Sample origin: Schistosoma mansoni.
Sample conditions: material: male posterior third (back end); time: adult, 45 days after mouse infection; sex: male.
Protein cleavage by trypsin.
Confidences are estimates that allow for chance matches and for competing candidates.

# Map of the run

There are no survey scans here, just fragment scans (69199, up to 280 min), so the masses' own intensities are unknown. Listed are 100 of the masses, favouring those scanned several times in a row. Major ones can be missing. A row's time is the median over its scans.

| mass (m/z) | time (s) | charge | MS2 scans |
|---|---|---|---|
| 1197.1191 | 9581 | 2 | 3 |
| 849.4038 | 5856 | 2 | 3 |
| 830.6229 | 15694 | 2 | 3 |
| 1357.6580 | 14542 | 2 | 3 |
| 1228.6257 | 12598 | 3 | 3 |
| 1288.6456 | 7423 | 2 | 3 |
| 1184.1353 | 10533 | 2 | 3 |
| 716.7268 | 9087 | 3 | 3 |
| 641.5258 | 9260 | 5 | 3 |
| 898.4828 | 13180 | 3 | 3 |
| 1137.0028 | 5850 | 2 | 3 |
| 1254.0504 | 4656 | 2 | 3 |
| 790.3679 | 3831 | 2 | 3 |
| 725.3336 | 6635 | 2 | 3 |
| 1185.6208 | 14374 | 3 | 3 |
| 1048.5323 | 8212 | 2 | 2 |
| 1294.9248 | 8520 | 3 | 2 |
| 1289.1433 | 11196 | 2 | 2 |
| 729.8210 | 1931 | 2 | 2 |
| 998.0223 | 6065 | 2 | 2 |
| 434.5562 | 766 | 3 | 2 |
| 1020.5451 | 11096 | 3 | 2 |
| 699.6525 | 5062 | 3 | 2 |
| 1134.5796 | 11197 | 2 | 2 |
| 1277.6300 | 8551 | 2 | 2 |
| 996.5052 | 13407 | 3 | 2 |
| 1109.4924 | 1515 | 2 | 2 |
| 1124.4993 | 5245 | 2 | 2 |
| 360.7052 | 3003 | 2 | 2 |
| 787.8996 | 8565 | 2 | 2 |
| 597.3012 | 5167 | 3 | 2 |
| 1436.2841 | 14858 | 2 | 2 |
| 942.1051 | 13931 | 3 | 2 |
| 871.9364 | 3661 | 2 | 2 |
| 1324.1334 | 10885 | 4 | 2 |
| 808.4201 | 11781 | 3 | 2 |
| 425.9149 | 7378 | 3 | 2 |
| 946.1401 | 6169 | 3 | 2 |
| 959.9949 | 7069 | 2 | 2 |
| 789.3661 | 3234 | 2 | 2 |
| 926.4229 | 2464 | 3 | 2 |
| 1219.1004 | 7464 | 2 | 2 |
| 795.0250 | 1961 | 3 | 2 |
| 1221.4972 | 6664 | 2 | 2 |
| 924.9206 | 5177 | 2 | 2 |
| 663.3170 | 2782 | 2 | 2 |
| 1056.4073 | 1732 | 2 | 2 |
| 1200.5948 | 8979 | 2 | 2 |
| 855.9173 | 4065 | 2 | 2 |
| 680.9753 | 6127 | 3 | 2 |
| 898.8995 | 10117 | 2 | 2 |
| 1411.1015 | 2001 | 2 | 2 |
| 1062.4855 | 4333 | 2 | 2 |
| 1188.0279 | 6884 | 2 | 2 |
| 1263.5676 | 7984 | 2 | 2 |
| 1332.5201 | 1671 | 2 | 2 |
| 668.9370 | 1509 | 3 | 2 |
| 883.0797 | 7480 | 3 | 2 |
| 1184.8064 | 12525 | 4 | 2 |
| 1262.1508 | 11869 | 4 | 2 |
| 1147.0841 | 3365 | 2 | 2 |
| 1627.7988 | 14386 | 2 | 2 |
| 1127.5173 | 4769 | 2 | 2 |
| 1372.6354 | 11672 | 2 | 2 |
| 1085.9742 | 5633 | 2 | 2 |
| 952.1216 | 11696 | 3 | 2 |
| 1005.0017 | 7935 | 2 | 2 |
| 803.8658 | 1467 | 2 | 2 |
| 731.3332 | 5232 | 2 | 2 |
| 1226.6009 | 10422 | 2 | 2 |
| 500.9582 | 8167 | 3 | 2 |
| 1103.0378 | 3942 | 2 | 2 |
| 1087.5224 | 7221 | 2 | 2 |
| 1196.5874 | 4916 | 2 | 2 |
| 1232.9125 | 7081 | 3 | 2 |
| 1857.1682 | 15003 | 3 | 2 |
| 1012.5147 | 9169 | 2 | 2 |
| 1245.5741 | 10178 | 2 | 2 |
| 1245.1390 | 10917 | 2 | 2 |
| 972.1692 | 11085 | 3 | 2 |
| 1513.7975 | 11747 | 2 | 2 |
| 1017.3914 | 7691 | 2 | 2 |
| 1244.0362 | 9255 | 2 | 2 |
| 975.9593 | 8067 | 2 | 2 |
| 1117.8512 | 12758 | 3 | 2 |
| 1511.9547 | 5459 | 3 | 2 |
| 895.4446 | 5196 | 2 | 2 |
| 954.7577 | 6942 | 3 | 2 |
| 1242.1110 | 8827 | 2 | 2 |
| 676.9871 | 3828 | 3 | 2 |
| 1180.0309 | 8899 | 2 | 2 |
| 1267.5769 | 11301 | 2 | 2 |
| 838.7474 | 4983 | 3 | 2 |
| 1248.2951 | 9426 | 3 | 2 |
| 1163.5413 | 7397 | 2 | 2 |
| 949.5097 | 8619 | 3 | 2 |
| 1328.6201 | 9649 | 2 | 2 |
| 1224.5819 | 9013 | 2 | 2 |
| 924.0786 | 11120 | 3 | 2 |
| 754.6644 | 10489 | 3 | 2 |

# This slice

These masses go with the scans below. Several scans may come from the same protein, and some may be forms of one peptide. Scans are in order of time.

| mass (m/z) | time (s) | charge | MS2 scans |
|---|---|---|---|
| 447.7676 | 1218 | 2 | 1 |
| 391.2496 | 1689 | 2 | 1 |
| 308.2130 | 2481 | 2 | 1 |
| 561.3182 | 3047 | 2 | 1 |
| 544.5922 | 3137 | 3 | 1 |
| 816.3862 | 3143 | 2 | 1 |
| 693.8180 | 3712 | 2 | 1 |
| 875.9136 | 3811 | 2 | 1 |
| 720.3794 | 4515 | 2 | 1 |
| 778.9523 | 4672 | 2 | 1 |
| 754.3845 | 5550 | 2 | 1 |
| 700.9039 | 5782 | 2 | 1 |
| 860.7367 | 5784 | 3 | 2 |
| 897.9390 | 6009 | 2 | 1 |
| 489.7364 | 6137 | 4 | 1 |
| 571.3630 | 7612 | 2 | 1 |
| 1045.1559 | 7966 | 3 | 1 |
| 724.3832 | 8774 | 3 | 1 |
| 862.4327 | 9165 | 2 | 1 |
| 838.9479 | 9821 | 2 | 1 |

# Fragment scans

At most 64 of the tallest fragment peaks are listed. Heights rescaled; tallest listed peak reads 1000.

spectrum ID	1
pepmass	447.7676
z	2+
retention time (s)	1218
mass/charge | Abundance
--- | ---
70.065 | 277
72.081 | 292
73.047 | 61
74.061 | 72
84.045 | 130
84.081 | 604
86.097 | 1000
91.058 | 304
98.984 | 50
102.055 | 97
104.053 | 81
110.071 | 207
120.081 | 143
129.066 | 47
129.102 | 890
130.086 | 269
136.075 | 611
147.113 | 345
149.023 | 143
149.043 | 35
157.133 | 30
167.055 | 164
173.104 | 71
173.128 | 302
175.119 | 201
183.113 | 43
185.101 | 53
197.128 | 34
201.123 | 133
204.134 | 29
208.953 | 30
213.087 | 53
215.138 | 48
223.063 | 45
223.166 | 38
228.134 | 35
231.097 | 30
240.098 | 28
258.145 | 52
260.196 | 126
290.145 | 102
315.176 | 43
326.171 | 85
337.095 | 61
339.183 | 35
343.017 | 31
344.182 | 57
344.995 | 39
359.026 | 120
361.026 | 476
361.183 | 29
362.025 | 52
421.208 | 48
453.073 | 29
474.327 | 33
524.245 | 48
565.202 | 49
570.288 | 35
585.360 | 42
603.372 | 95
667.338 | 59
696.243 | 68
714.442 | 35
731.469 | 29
Explained peaks: 74.061: imm. T | 84.045: imm. E-H2O | 84.081: imm. K-NH3 | 86.097: imm. L/I | 102.055: imm. E | 129.102: y1-H2O | 130.086: y1-NH3 | 136.075: imm. Y | 147.113: y1 | 260.196: y2 | 326.171: internal ETI-H2O | 344.182: internal ETI | 421.208: b3 | 474.327: y4 | 585.360: y5-H2O | 603.372: y5 | 714.442: y6-NH3 | 731.469: y6
Interpretation: YKETIIK
Match confidence: secure
From: Saposin B-type domain-containing protein (G4VHH1)

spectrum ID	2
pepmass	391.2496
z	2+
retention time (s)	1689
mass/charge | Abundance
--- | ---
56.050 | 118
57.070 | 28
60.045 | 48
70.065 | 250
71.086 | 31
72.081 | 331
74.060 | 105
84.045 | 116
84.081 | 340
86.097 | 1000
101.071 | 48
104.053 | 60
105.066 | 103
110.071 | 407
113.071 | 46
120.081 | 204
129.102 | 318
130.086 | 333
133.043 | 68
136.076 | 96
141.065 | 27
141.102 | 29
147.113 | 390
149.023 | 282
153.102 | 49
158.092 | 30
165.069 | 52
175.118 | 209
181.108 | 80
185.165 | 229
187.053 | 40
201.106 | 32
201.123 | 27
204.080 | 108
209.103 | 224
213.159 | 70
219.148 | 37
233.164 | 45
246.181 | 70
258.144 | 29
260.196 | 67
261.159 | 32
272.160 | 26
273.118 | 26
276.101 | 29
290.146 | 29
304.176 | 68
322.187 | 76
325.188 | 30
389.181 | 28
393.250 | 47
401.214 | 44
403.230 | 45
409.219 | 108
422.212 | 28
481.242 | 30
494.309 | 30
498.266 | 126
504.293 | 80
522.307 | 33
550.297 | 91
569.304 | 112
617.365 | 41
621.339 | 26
Explained peaks: 60.045: imm. S | 84.081: imm. K-NH3 | 86.097: imm. L/I | 110.071: imm. H | 129.102: y1-H2O | 130.086: y1-NH3 | 147.113: y1 | 181.108: a2 | 209.103: b2 | 260.196: y2 | 272.160: internal ALS | 304.176: b3-H2O | 322.187: b3 | 409.219: b4 | 494.309: a5 | 504.293: b5-H2O | 522.307: b5
Interpretation: HALSILK
Match confidence: favoured
From: Proteasome subunit alpha type (A0A3Q0KE53), if the peptide is right

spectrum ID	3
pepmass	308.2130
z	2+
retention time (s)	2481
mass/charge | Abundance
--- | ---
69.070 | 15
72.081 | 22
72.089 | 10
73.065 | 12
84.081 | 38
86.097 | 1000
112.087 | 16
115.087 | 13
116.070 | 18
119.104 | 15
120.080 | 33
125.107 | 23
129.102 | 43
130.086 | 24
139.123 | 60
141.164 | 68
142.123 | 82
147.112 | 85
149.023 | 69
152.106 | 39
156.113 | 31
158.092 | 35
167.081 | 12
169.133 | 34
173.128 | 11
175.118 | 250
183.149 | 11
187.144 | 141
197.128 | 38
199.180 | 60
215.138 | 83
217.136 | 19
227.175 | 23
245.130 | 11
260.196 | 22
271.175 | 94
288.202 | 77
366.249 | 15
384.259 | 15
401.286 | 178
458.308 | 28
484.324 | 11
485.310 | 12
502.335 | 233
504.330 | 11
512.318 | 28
Explained peaks: no ion series assigned
Interpretation: no confident match

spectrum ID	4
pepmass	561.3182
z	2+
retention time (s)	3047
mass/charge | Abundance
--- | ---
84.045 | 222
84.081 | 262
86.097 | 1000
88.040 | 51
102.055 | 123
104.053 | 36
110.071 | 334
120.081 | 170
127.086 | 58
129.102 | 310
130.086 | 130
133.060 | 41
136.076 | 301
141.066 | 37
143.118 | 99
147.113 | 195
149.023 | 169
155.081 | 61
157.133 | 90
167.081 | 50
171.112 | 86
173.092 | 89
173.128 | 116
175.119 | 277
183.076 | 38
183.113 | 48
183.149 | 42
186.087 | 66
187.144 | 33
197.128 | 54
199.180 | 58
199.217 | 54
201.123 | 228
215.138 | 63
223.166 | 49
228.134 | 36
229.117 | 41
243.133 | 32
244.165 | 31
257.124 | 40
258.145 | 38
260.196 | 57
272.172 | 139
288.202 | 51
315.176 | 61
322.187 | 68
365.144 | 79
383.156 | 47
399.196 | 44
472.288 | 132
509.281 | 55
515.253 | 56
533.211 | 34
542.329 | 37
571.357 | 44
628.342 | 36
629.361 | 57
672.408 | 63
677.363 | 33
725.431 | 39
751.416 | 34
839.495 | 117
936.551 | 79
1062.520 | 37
Explained peaks: 84.081: imm. K-NH3 | 86.097: imm. L/I | 129.102: y1-H2O | 130.086: y1-NH3 | 147.113: y1 | 186.087: b2 | 260.196: y2 | 542.329: y5 | 629.361: y6 | 677.363: b7 | 839.495: y8 | 936.551: y9
Interpretation: ANPPLSPANIK
Match confidence: secure
From: receptor protein-tyrosine kinase (A0A5K4EX24)

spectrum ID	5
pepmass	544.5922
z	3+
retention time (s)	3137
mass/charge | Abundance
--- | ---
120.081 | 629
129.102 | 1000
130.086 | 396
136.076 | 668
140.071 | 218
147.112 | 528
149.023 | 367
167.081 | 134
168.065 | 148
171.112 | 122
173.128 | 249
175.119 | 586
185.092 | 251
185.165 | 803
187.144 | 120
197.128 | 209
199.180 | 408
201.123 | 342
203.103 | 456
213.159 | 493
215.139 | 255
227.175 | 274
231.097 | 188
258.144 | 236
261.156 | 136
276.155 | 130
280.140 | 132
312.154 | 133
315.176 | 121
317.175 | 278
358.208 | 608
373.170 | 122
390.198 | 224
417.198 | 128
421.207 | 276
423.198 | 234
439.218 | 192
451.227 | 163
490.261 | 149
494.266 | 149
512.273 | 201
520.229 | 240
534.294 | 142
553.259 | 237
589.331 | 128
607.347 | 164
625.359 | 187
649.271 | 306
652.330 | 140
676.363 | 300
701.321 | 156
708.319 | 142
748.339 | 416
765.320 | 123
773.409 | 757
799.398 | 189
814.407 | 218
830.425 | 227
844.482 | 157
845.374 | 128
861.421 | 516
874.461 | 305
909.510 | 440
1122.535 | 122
Explained peaks: 120.081: imm. F | 129.102: y1-H2O | 130.086: y1-NH3 | 136.076: imm. Y | 147.112: y1 | 203.103: a2 | 231.097: b2 | 258.144: y2-H2O | 276.155: y2 | 280.140: internal AAH | 373.170: b4 | 390.198: y3 | 417.198: internal AAHH | 553.259: y4 | 652.330: y5 | 799.398: y6 | 1122.535: y8
Interpretation: TEAAHHWFVYNEK
Match confidence: secure
From: Proteasome subunit alpha type (A0A3Q0KE53)
Further peaks fit a co-eluting peptide: VITPSVVSER [z=2] - 175.119: y1 | 213.159: b2 | 490.261: y4 | 589.331: y5 | 676.363: y6 | 773.409: y7 | 874.461: y8

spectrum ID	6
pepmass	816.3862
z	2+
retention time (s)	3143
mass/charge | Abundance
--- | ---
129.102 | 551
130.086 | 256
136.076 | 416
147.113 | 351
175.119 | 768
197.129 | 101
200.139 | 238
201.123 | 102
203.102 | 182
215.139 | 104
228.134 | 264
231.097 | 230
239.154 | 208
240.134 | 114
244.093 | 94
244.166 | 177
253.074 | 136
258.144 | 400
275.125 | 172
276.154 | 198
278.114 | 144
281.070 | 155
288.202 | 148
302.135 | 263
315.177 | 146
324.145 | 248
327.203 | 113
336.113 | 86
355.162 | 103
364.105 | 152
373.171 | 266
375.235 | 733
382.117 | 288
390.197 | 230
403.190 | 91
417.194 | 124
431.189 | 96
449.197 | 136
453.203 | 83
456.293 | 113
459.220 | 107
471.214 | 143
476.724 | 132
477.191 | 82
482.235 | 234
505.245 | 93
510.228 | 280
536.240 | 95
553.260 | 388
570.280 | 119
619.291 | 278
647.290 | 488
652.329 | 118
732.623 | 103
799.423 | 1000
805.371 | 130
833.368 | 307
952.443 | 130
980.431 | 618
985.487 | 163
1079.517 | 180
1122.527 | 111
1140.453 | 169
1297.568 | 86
Same neutral mass as scan 5, at another charge and at about the same time. Recurring here: that scan's b2, b4, y1, y2, y3, y4, y5 and y8.
Explained peaks: 129.102: y1-H2O | 130.086: y1-NH3 | 136.076: imm. Y | 147.113: y1 | 203.102: a2 | 231.097: b2 | 244.093: internal NE | 258.144: y2-H2O | 275.125: internal HH | 276.154: y2 | 278.114: internal YN | 302.135: b3 | 324.145: b6²⁺ | 355.162: b4-H2O | 373.171: b4 | 390.197: y3 | 417.194: b7²⁺ | 471.214: internal HWF | 482.235: a5 | 510.228: b5 | 536.240: y4-NH3 | 553.260: y4 | 570.280: internal HWFV | 619.291: a6 | 647.290: b6 | 652.329: y5 | 805.371: a7 | 833.368: b7 | 952.443: a8 | 980.431: b8 | 985.487: y7 | 1079.517: b9 | 1122.527: y8
Interpretation: TEAAHHWFVYNEK
Match confidence: secure
From: Proteasome subunit alpha type (A0A3Q0KE53)

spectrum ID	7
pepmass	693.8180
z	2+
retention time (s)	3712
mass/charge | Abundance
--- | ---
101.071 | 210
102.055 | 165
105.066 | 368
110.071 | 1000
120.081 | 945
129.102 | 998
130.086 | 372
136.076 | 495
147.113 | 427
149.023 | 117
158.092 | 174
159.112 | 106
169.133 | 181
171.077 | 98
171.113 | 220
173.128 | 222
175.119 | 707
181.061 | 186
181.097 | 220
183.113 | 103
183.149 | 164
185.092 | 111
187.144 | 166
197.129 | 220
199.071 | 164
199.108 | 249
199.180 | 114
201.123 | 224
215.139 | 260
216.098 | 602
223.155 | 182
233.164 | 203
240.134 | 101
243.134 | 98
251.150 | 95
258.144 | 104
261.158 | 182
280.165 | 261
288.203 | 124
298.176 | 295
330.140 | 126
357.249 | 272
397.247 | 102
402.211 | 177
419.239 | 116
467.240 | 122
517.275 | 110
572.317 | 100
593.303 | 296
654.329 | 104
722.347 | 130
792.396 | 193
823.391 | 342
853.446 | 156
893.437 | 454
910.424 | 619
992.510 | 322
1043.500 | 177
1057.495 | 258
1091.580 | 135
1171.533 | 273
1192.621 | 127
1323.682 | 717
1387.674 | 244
Explained peaks: 101.071: imm. Q | 102.055: imm. E | 120.081: imm. F | 158.092: y1-NH3 | 175.119: y1 | 199.071: b2-NH3 | 216.098: b2 | 330.140: b3 | 402.211: y3-NH3 | 419.239: y3 | 593.303: y5 | 722.347: y6 | 823.391: y7 | 910.424: y8 | 1057.495: y9 | 1171.533: y10
Interpretation: SQNFSTESSPFR
Match confidence: secure
From: Sjogrens syndrome scleroderma autoantigen 1 (A0A3Q0KGZ4)

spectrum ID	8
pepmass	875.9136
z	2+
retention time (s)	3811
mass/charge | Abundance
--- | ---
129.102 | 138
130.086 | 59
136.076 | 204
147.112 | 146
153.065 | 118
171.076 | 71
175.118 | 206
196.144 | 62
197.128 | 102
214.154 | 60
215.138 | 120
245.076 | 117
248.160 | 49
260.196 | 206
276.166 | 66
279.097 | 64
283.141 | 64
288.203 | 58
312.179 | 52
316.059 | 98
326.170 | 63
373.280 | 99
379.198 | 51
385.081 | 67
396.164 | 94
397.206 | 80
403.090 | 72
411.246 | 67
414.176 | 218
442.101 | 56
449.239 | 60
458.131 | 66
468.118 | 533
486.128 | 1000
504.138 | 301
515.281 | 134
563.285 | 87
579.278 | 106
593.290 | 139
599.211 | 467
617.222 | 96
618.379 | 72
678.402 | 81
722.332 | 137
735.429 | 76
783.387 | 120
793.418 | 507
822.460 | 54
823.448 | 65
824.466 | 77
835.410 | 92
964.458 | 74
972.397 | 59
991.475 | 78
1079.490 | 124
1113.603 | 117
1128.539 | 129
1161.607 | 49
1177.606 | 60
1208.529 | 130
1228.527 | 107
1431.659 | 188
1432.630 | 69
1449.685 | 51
Explained peaks: 136.076: imm. Y | 175.118: y1 | 283.141: b3 | 288.203: y2 | 379.198: b4-NH3 | 793.418: y7 | 1128.539: y10-CH4SO
Interpretation: GPQLYHM[+15.9949]DPSGTYIR
Match confidence: probable
From: Proteasome subunit alpha type (A0A3Q0KE53)

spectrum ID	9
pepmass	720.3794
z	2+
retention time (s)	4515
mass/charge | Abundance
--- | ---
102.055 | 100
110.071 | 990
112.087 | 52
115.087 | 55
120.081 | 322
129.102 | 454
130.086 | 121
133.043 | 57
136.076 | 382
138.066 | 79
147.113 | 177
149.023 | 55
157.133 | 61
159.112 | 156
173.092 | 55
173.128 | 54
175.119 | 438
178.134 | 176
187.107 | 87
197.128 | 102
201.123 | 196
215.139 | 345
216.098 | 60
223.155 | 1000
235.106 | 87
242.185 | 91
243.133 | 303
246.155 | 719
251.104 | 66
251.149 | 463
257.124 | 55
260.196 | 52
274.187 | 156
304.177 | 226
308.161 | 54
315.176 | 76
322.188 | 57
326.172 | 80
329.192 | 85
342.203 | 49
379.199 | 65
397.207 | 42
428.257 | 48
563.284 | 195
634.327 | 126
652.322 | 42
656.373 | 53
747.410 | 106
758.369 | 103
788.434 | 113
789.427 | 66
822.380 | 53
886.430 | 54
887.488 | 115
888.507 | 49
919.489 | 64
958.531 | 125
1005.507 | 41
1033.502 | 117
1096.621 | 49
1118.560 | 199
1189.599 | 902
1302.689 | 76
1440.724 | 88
Explained peaks: 110.071: imm. H | 112.087: imm. R-NH3 | 133.043: imm. C(cam) | 159.112: internal VS-CO | 175.119: y1 | 187.107: internal VS | 223.155: a2 | 246.155: y2 | 251.149: b2 | 304.177: b3-H2O | 322.188: b3 | 652.322: b6 | 887.488: y9 | 958.531: y10 | 1118.560: y11 | 1189.599: y12 | 1302.689: y13
Interpretation: HIAC[+57.0215]AVSGLVADAR
Match confidence: probable
From: Proteasome subunit alpha type (A0A3Q0KE53)

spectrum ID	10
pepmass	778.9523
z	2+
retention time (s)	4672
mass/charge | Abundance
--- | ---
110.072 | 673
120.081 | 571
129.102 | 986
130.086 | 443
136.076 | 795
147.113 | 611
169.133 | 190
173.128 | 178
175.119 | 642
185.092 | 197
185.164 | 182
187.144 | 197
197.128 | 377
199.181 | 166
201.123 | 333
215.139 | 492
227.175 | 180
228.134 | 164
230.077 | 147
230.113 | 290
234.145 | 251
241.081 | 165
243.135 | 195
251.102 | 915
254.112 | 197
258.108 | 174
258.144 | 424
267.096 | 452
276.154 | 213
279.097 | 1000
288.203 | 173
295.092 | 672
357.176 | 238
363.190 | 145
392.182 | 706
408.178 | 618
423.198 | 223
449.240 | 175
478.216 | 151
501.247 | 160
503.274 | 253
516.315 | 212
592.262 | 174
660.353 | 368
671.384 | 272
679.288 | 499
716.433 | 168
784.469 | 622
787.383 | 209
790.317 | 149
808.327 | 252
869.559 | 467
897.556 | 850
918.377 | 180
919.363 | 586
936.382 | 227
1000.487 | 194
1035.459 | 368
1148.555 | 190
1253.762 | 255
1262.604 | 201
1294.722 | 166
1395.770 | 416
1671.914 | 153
Explained peaks: 129.102: y1-H2O | 130.086: y1-NH3 | 147.113: y1 | 258.144: y2-H2O | 276.154: y2 | 660.353: y6 | 671.384: b6 | 784.469: b7 | 869.559: a8 | 897.556: b8
Interpretation: RVNSTLIIPSSIEK
Match confidence: probable
From: Proteasome subunit alpha type (A0A3Q0KE53)

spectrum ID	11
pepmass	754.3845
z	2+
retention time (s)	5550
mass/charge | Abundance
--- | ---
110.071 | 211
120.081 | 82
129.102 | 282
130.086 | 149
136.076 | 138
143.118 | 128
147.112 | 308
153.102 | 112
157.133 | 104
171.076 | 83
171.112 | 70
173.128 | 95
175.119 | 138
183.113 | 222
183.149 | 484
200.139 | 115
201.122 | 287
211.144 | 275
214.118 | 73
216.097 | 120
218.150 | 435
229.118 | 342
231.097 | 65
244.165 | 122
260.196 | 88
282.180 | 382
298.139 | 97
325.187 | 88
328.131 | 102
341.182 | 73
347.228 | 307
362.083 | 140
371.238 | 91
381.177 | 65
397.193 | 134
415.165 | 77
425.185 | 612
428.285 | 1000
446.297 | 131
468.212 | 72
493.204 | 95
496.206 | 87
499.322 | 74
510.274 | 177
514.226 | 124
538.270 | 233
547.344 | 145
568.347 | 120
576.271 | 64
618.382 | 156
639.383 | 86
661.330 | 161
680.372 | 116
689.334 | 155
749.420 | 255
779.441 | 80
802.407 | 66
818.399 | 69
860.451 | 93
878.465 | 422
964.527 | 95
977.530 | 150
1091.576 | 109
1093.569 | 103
Explained peaks: 129.102: y1-H2O | 130.086: y1-NH3 | 147.112: y1 | 201.122: a2 | 229.118: b2 | 260.196: y2 | 298.139: b3-H2O | 347.228: y3 | 428.285: y4-H2O | 446.297: y4 | 547.344: y5 | 618.382: y6 | 689.334: y13-NH3²⁺ | 749.420: y7 | 860.451: y8-H2O | 878.465: y8 | 977.530: y9 | 1091.576: y10
Interpretation: LDSTNVEMATVSIK
Match confidence: secure
From: Proteasome subunit alpha type (A0A3Q0KE53)

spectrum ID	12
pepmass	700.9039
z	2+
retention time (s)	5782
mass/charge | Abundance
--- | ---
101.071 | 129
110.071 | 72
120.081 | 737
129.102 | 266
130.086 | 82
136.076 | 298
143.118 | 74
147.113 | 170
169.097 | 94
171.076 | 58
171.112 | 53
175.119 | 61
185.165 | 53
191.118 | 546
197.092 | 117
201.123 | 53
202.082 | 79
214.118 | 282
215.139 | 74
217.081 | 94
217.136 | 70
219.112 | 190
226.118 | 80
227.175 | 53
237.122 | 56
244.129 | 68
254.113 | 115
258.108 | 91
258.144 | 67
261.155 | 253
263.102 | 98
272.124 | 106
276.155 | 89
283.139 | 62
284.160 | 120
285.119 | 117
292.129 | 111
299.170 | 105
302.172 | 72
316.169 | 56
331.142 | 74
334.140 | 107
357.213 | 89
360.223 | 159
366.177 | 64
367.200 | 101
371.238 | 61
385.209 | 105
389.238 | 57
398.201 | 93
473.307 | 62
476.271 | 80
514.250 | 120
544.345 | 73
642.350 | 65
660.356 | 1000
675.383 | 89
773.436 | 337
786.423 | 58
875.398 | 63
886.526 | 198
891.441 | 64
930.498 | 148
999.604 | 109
Against scan 10, this peptide measures about 156.10 Da lighter. Shared peaks include that scan's y1, y2 and y6.
Explained peaks: 129.102: y1-H2O | 130.086: y1-NH3 | 147.113: y1 | 197.092: b2-NH3 | 214.118: b2 | 254.113: internal PSS-H2O | 258.144: y2-H2O | 272.124: internal PSS | 276.155: y2 | 283.139: b3-H2O | 284.160: internal STL-H2O | 302.172: internal STL | 385.209: internal IPSS | 389.238: y3 | 476.271: y4 | 514.250: internal PSSIE | 642.350: y6-H2O | 660.356: y6 | 773.436: y7 | 886.526: y8 | 999.604: y9
Interpretation: VNSTLIIPSSIEK
Match confidence: secure
From: Proteasome subunit alpha type (A0A3Q0KE53)
Further peaks fit a co-eluting peptide: AFDTYQMAIVNK [z=2] - 219.112: b2 | 261.155: y2 | 334.140: b3 | 360.223: y3 | 473.307: y4 | 544.345: y5 | 675.383: y6

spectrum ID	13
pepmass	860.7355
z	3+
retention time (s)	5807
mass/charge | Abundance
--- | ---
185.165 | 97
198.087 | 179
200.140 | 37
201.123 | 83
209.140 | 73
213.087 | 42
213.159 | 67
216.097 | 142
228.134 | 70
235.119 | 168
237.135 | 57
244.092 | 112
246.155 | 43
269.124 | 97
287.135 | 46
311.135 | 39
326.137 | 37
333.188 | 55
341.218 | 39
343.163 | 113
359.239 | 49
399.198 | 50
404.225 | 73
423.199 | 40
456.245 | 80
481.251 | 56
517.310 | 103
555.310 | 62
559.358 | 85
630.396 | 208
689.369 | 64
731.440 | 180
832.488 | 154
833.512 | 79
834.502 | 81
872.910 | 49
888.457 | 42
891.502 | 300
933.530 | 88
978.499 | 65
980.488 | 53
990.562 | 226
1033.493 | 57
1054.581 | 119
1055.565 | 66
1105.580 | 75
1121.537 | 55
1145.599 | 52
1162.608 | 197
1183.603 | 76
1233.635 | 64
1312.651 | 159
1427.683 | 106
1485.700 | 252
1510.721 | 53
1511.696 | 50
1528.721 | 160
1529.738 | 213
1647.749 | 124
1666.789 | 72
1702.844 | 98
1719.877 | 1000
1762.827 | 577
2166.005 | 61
Explained peaks: 198.087: b3-H2O | 216.097: b3 | 269.124: b4-H2O | 287.135: b4 | 333.188: y3 | 404.225: y4 | 517.310: y5 | 630.396: y6 | 872.910: y16-H2O²⁺ | 891.502: y9 | 1183.603: y11 | 1312.651: y12 | 1427.683: y13 | 1510.721: y14-H2O | 1511.696: y14-NH3 | 1528.721: y14 | 1762.827: y16 | 2166.005: y20
Interpretation: AGSAQTSSQPHTDEEYGGFILAGTR
Match confidence: secure
From: Fragile X related 2, frx2 (A0A3Q0KCP9)

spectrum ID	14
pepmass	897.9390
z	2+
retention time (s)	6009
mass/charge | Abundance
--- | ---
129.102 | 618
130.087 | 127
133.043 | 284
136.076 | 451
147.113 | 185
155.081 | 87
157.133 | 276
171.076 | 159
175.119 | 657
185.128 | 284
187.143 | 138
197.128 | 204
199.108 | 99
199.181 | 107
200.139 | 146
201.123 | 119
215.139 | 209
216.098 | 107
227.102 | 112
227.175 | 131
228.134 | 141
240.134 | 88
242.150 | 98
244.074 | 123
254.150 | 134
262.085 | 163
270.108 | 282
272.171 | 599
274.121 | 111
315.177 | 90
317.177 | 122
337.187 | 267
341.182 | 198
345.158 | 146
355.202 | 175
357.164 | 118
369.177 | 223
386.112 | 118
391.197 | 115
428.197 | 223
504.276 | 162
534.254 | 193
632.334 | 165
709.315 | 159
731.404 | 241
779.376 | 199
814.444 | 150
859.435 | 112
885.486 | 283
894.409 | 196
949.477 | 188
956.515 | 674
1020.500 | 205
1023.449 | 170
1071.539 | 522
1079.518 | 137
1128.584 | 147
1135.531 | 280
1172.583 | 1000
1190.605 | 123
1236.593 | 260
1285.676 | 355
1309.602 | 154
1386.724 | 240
Explained peaks: 133.043: imm. C(cam) | 157.133: a2 | 175.119: y1 | 185.128: b2 | 345.158: b3 | 428.197: b4-H2O | 504.276: y4 | 632.334: y5 | 731.404: y6 | 814.444: y7-CH4SO | 949.477: y8 | 956.515: y9-CH4SO | 1071.539: y10-CH4SO | 1135.531: y10 | 1172.583: y11-CH4SO | 1236.593: y11 | 1285.676: y12-CH4SO | 1386.724: y13-CH4SO
Interpretation: ALC[+57.0215]TITDAAM[+15.9949]VQSIER
Match confidence: secure
From: Coatomer subunit gamma (G4V6J3)

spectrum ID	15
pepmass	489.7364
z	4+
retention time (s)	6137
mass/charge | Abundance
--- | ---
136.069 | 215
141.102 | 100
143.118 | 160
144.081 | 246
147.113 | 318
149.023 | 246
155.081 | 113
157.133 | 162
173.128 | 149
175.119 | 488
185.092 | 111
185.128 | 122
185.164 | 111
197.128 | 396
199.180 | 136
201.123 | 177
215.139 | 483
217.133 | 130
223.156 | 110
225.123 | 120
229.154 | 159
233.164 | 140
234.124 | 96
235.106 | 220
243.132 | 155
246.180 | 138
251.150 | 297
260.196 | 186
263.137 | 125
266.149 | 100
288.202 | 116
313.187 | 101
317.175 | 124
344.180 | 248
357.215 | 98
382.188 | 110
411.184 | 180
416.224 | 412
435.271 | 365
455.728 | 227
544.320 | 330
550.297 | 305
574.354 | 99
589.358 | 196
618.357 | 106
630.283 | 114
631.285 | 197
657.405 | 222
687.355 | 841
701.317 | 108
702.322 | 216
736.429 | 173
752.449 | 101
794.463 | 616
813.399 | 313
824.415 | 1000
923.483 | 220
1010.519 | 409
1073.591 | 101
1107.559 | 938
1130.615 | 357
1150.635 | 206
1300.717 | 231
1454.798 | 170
Explained peaks: 175.119: y1 | 215.139: a2 | 225.123: b2-H2O | 243.132: b2 | 288.202: y2 | 344.180: y5²⁺ | 411.184: b4-H2O | 435.271: y3 | 550.297: y4 | 687.355: y5 | 824.415: y6 | 923.483: y7 | 1010.519: y8 | 1107.559: y9
Interpretation: ELADFASDPSVHHDFLR
Match confidence: secure
From: Fragile X related 2, frx2 (A0A3Q0KCP9)

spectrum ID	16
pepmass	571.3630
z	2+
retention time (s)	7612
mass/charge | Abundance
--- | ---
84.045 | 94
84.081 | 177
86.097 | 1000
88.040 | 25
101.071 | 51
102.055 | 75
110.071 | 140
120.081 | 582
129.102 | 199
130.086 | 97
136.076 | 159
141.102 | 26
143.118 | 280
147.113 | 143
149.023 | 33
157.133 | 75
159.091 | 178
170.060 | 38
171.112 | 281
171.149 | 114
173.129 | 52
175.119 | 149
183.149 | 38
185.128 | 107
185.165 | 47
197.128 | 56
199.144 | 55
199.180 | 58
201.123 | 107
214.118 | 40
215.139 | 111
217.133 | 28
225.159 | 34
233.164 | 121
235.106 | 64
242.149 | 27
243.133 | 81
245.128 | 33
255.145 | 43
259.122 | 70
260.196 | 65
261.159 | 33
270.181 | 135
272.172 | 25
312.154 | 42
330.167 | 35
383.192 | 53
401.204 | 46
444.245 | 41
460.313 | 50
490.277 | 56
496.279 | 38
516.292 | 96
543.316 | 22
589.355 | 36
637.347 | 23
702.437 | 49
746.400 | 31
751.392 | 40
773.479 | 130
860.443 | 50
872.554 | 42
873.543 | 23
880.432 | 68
Explained peaks: 84.045: imm. E-H2O | 84.081: imm. K-NH3 | 86.097: imm. L/I | 102.055: imm. E | 129.102: y1-H2O | 130.086: y1-NH3 | 143.118: a2 | 147.113: y1 | 171.112: b2 | 260.196: y2 | 270.181: b3 | 312.154: internal IES-H2O | 330.167: internal IES | 401.204: internal AIES | 460.313: y4 | 589.355: y5 | 702.437: y6 | 773.479: y7 | 872.554: y8
Interpretation: AVVVAIESIIK
Match confidence: secure
From: Coatomer subunit gamma (G4V6J3)

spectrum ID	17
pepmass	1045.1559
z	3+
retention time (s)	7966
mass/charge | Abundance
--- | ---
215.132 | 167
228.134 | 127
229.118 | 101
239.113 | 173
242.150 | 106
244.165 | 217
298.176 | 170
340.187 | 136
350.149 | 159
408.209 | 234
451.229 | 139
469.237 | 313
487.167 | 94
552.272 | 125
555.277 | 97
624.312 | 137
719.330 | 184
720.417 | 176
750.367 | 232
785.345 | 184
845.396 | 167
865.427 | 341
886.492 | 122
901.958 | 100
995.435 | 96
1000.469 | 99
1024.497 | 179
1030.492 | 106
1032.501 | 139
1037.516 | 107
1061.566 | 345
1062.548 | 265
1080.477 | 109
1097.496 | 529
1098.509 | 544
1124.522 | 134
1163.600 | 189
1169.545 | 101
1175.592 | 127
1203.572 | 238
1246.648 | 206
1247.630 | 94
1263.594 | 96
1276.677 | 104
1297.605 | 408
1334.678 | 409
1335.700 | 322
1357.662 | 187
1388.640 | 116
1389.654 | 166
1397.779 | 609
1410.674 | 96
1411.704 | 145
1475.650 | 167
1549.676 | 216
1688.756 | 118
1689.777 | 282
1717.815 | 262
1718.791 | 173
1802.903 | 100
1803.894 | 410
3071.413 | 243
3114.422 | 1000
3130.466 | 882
Explained peaks: 239.113: b2 | 244.165: y2 | 886.492: y9 | 1163.600: y11 | 1276.677: y12
Interpretation: HTM[+15.9949]LSNSEITSC[+57.0215]IN[+0.9840]DHINYGLSLANSPK
Match confidence: outside chance
Alternatives: HTM[+15.9949]LSN[+0.9840]SEITSC[+57.0215]INDHINYGLSLANSPK, outside chance; HTM[+15.9949]LSNSEITSC[+57.0215]INDHINYGLSLANSPK via the M+1 peak, outside chance
Deamidation and a 13C precursor both add about 1 Da.
From: Saposin B-type domain-containing protein (G4VHH1), if the peptide is right

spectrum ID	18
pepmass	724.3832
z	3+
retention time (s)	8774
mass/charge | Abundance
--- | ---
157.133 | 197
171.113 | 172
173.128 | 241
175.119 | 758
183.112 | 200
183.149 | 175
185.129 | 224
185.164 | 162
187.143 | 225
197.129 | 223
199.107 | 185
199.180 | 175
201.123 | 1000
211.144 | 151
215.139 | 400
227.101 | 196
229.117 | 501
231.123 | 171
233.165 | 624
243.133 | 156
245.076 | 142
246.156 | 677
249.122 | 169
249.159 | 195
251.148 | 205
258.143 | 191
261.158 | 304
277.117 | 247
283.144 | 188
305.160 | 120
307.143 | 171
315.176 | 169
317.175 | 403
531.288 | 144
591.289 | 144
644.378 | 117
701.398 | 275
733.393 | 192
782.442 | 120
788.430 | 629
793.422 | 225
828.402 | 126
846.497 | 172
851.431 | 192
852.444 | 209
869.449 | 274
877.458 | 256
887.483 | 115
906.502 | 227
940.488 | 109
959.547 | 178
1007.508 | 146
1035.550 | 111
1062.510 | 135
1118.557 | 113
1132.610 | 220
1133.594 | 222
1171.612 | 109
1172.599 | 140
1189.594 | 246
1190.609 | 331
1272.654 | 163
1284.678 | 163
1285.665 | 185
Compared with scan 9, this peptide measures about 731.38 Da heavier. Shared peaks include scan 9's y1, y2, y9, y11 and y12.
Explained peaks: 175.119: y1 | 233.165: a2 | 246.156: y2 | 258.143: internal AVS | 261.158: b2 | 531.288: y5 | 644.378: y6 | 701.398: y7 | 788.430: y8 | 851.431: b7-H2O | 869.449: b7 | 887.483: y9 | 1035.550: b9-H2O | 1118.557: y11 | 1189.594: y12 | 1284.678: y13-H2O | 1285.665: y13-NH3
Interpretation: IFEVDKHIAC[+57.0215]AVSGLVADAR
Match confidence: secure
From: Proteasome subunit alpha type (A0A3Q0KE53)

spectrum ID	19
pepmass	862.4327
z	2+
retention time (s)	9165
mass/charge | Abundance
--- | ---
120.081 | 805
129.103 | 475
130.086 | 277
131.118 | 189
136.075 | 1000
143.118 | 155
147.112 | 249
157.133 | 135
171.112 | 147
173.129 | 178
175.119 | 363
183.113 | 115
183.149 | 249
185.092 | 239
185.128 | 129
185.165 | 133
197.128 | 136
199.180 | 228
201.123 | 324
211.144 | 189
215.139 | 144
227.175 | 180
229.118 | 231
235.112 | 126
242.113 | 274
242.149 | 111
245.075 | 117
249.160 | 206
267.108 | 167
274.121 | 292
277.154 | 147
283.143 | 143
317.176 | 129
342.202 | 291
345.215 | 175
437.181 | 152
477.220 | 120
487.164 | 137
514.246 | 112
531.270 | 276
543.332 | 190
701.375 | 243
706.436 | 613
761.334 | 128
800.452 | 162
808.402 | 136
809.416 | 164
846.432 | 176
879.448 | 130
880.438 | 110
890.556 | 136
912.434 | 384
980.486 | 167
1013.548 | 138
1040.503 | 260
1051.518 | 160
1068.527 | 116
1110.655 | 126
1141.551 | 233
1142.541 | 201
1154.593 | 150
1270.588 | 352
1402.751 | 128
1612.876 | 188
Explained peaks: 120.081: imm. F | 136.075: imm. Y | 175.119: y1 | 201.123: a2 | 229.118: b2 | 514.246: y4-NH3 | 531.270: y4 | 701.375: y6 | 800.452: y7 | 1013.548: y9
Interpretation: IDGDYFNVVGLPVC[+57.0215]R
Match confidence: probable
From: Putative maf protein (A0A3Q0KGM9)

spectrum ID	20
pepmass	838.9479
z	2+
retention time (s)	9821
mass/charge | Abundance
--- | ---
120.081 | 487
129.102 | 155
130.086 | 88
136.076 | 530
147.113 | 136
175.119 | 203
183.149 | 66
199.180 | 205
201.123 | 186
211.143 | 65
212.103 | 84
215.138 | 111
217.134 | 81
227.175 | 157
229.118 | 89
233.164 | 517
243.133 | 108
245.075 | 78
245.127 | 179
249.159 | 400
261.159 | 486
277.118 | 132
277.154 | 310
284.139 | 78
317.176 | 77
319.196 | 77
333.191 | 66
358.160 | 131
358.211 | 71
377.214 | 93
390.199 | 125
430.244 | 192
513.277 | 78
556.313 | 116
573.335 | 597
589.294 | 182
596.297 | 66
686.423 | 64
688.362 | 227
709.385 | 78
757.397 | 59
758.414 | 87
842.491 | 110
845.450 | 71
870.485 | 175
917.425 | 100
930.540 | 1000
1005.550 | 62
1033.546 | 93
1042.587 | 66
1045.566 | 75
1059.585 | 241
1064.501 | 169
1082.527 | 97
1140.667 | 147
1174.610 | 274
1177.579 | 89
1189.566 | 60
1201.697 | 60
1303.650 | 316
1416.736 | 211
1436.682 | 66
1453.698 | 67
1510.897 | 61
Explained peaks: 120.081: imm. F | 175.119: y1 | 183.149: internal IP-CO | 211.143: internal IP | 215.138: internal LT | 233.164: a2 | 243.133: internal LE | 245.075: internal ED | 245.127: y2-NH3 | 261.159: b2 | 358.160: internal LED | 358.211: internal PFI | 390.199: internal FLE | 556.313: y5-NH3 | 573.335: y5 | 686.423: y6 | 930.540: y8 | 1059.585: y9 | 1174.610: y10 | 1303.650: y11 | 1416.736: y12
Interpretation: IFLEDEPFIPLTSR
Match confidence: secure
From: Saposin B-type domain-containing protein (G4VHH1)

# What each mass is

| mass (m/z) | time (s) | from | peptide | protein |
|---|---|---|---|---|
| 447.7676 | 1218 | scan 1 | YKETIIK | Saposin B-type domain-containing protein (G4VHH1) |
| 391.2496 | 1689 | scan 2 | HALSILK (uncertain) | Proteasome subunit alpha type (A0A3Q0KE53), if the peptide is right |
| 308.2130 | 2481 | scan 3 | unassigned | - |
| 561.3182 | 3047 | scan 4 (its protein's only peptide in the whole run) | ANPPLSPANIK | receptor protein-tyrosine kinase (A0A5K4EX24) (rests on one peptide) |
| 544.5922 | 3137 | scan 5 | TEAAHHWFVYNEK | Proteasome subunit alpha type (A0A3Q0KE53) |
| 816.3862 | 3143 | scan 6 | TEAAHHWFVYNEK | Proteasome subunit alpha type (A0A3Q0KE53) |
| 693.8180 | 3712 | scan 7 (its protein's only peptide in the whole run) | SQNFSTESSPFR | Sjogrens syndrome scleroderma autoantigen 1 (A0A3Q0KGZ4) (rests on one peptide) |
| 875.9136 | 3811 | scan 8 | GPQLYHM[+15.9949]DPSGTYIR | Proteasome subunit alpha type (A0A3Q0KE53) |
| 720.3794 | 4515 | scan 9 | HIAC[+57.0215]AVSGLVADAR | Proteasome subunit alpha type (A0A3Q0KE53) |
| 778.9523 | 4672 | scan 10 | RVNSTLIIPSSIEK | Proteasome subunit alpha type (A0A3Q0KE53) |
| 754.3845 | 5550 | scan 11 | LDSTNVEMATVSIK | Proteasome subunit alpha type (A0A3Q0KE53) |
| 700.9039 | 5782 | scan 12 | VNSTLIIPSSIEK | Proteasome subunit alpha type (A0A3Q0KE53) |
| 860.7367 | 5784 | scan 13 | AGSAQTSSQPHTDEEYGGFILAGTR | Fragile X related 2, frx2 (A0A3Q0KCP9) |
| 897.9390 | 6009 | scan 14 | ALC[+57.0215]TITDAAM[+15.9949]VQSIER | Coatomer subunit gamma (G4V6J3) |
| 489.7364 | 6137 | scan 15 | ELADFASDPSVHHDFLR | Fragile X related 2, frx2 (A0A3Q0KCP9) |
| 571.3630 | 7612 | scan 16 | AVVVAIESIIK | Coatomer subunit gamma (G4V6J3) |
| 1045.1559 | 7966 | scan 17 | HTM[+15.9949]LSNSEITSC[+57.0215]IN[+0.9840]DHINYGLSLANSPK (only a guess) | Saposin B-type domain-containing protein (G4VHH1), if the peptide is right |
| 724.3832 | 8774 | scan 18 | IFEVDKHIAC[+57.0215]AVSGLVADAR | Proteasome subunit alpha type (A0A3Q0KE53) |
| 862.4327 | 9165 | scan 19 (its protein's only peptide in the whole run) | IDGDYFNVVGLPVC[+57.0215]R | Putative maf protein (A0A3Q0KGM9) (rests on one peptide) |
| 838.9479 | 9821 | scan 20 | IFLEDEPFIPLTSR | Saposin B-type domain-containing protein (G4VHH1) |

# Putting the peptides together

- Scans 1 and 20: 2 peptides of Saposin B-type domain-containing protein (G4VHH1). These scans cover residues 52-65 and 145-151 of its 180 residues. Scan 17 may belong here too.
- Scans 5, 6, 8, 9, 10, 11, 12 and 18: 7 peptides of Proteasome subunit alpha type (A0A3Q0KE53). These scans cover residues 53-86, 94-106, 150-164 and 218-231 of its 254 residues. Scan 2 may belong here too.
- Scans 13 and 15: 2 peptides of Fragile X related 2, frx2 (A0A3Q0KCP9). These scans cover residues 184-200 and 443-467 of its 777 residues.
- Scans 14 and 16: 2 peptides of Coatomer subunit gamma (G4V6J3). These scans cover residues 133-148 and 422-432 of its 908 residues.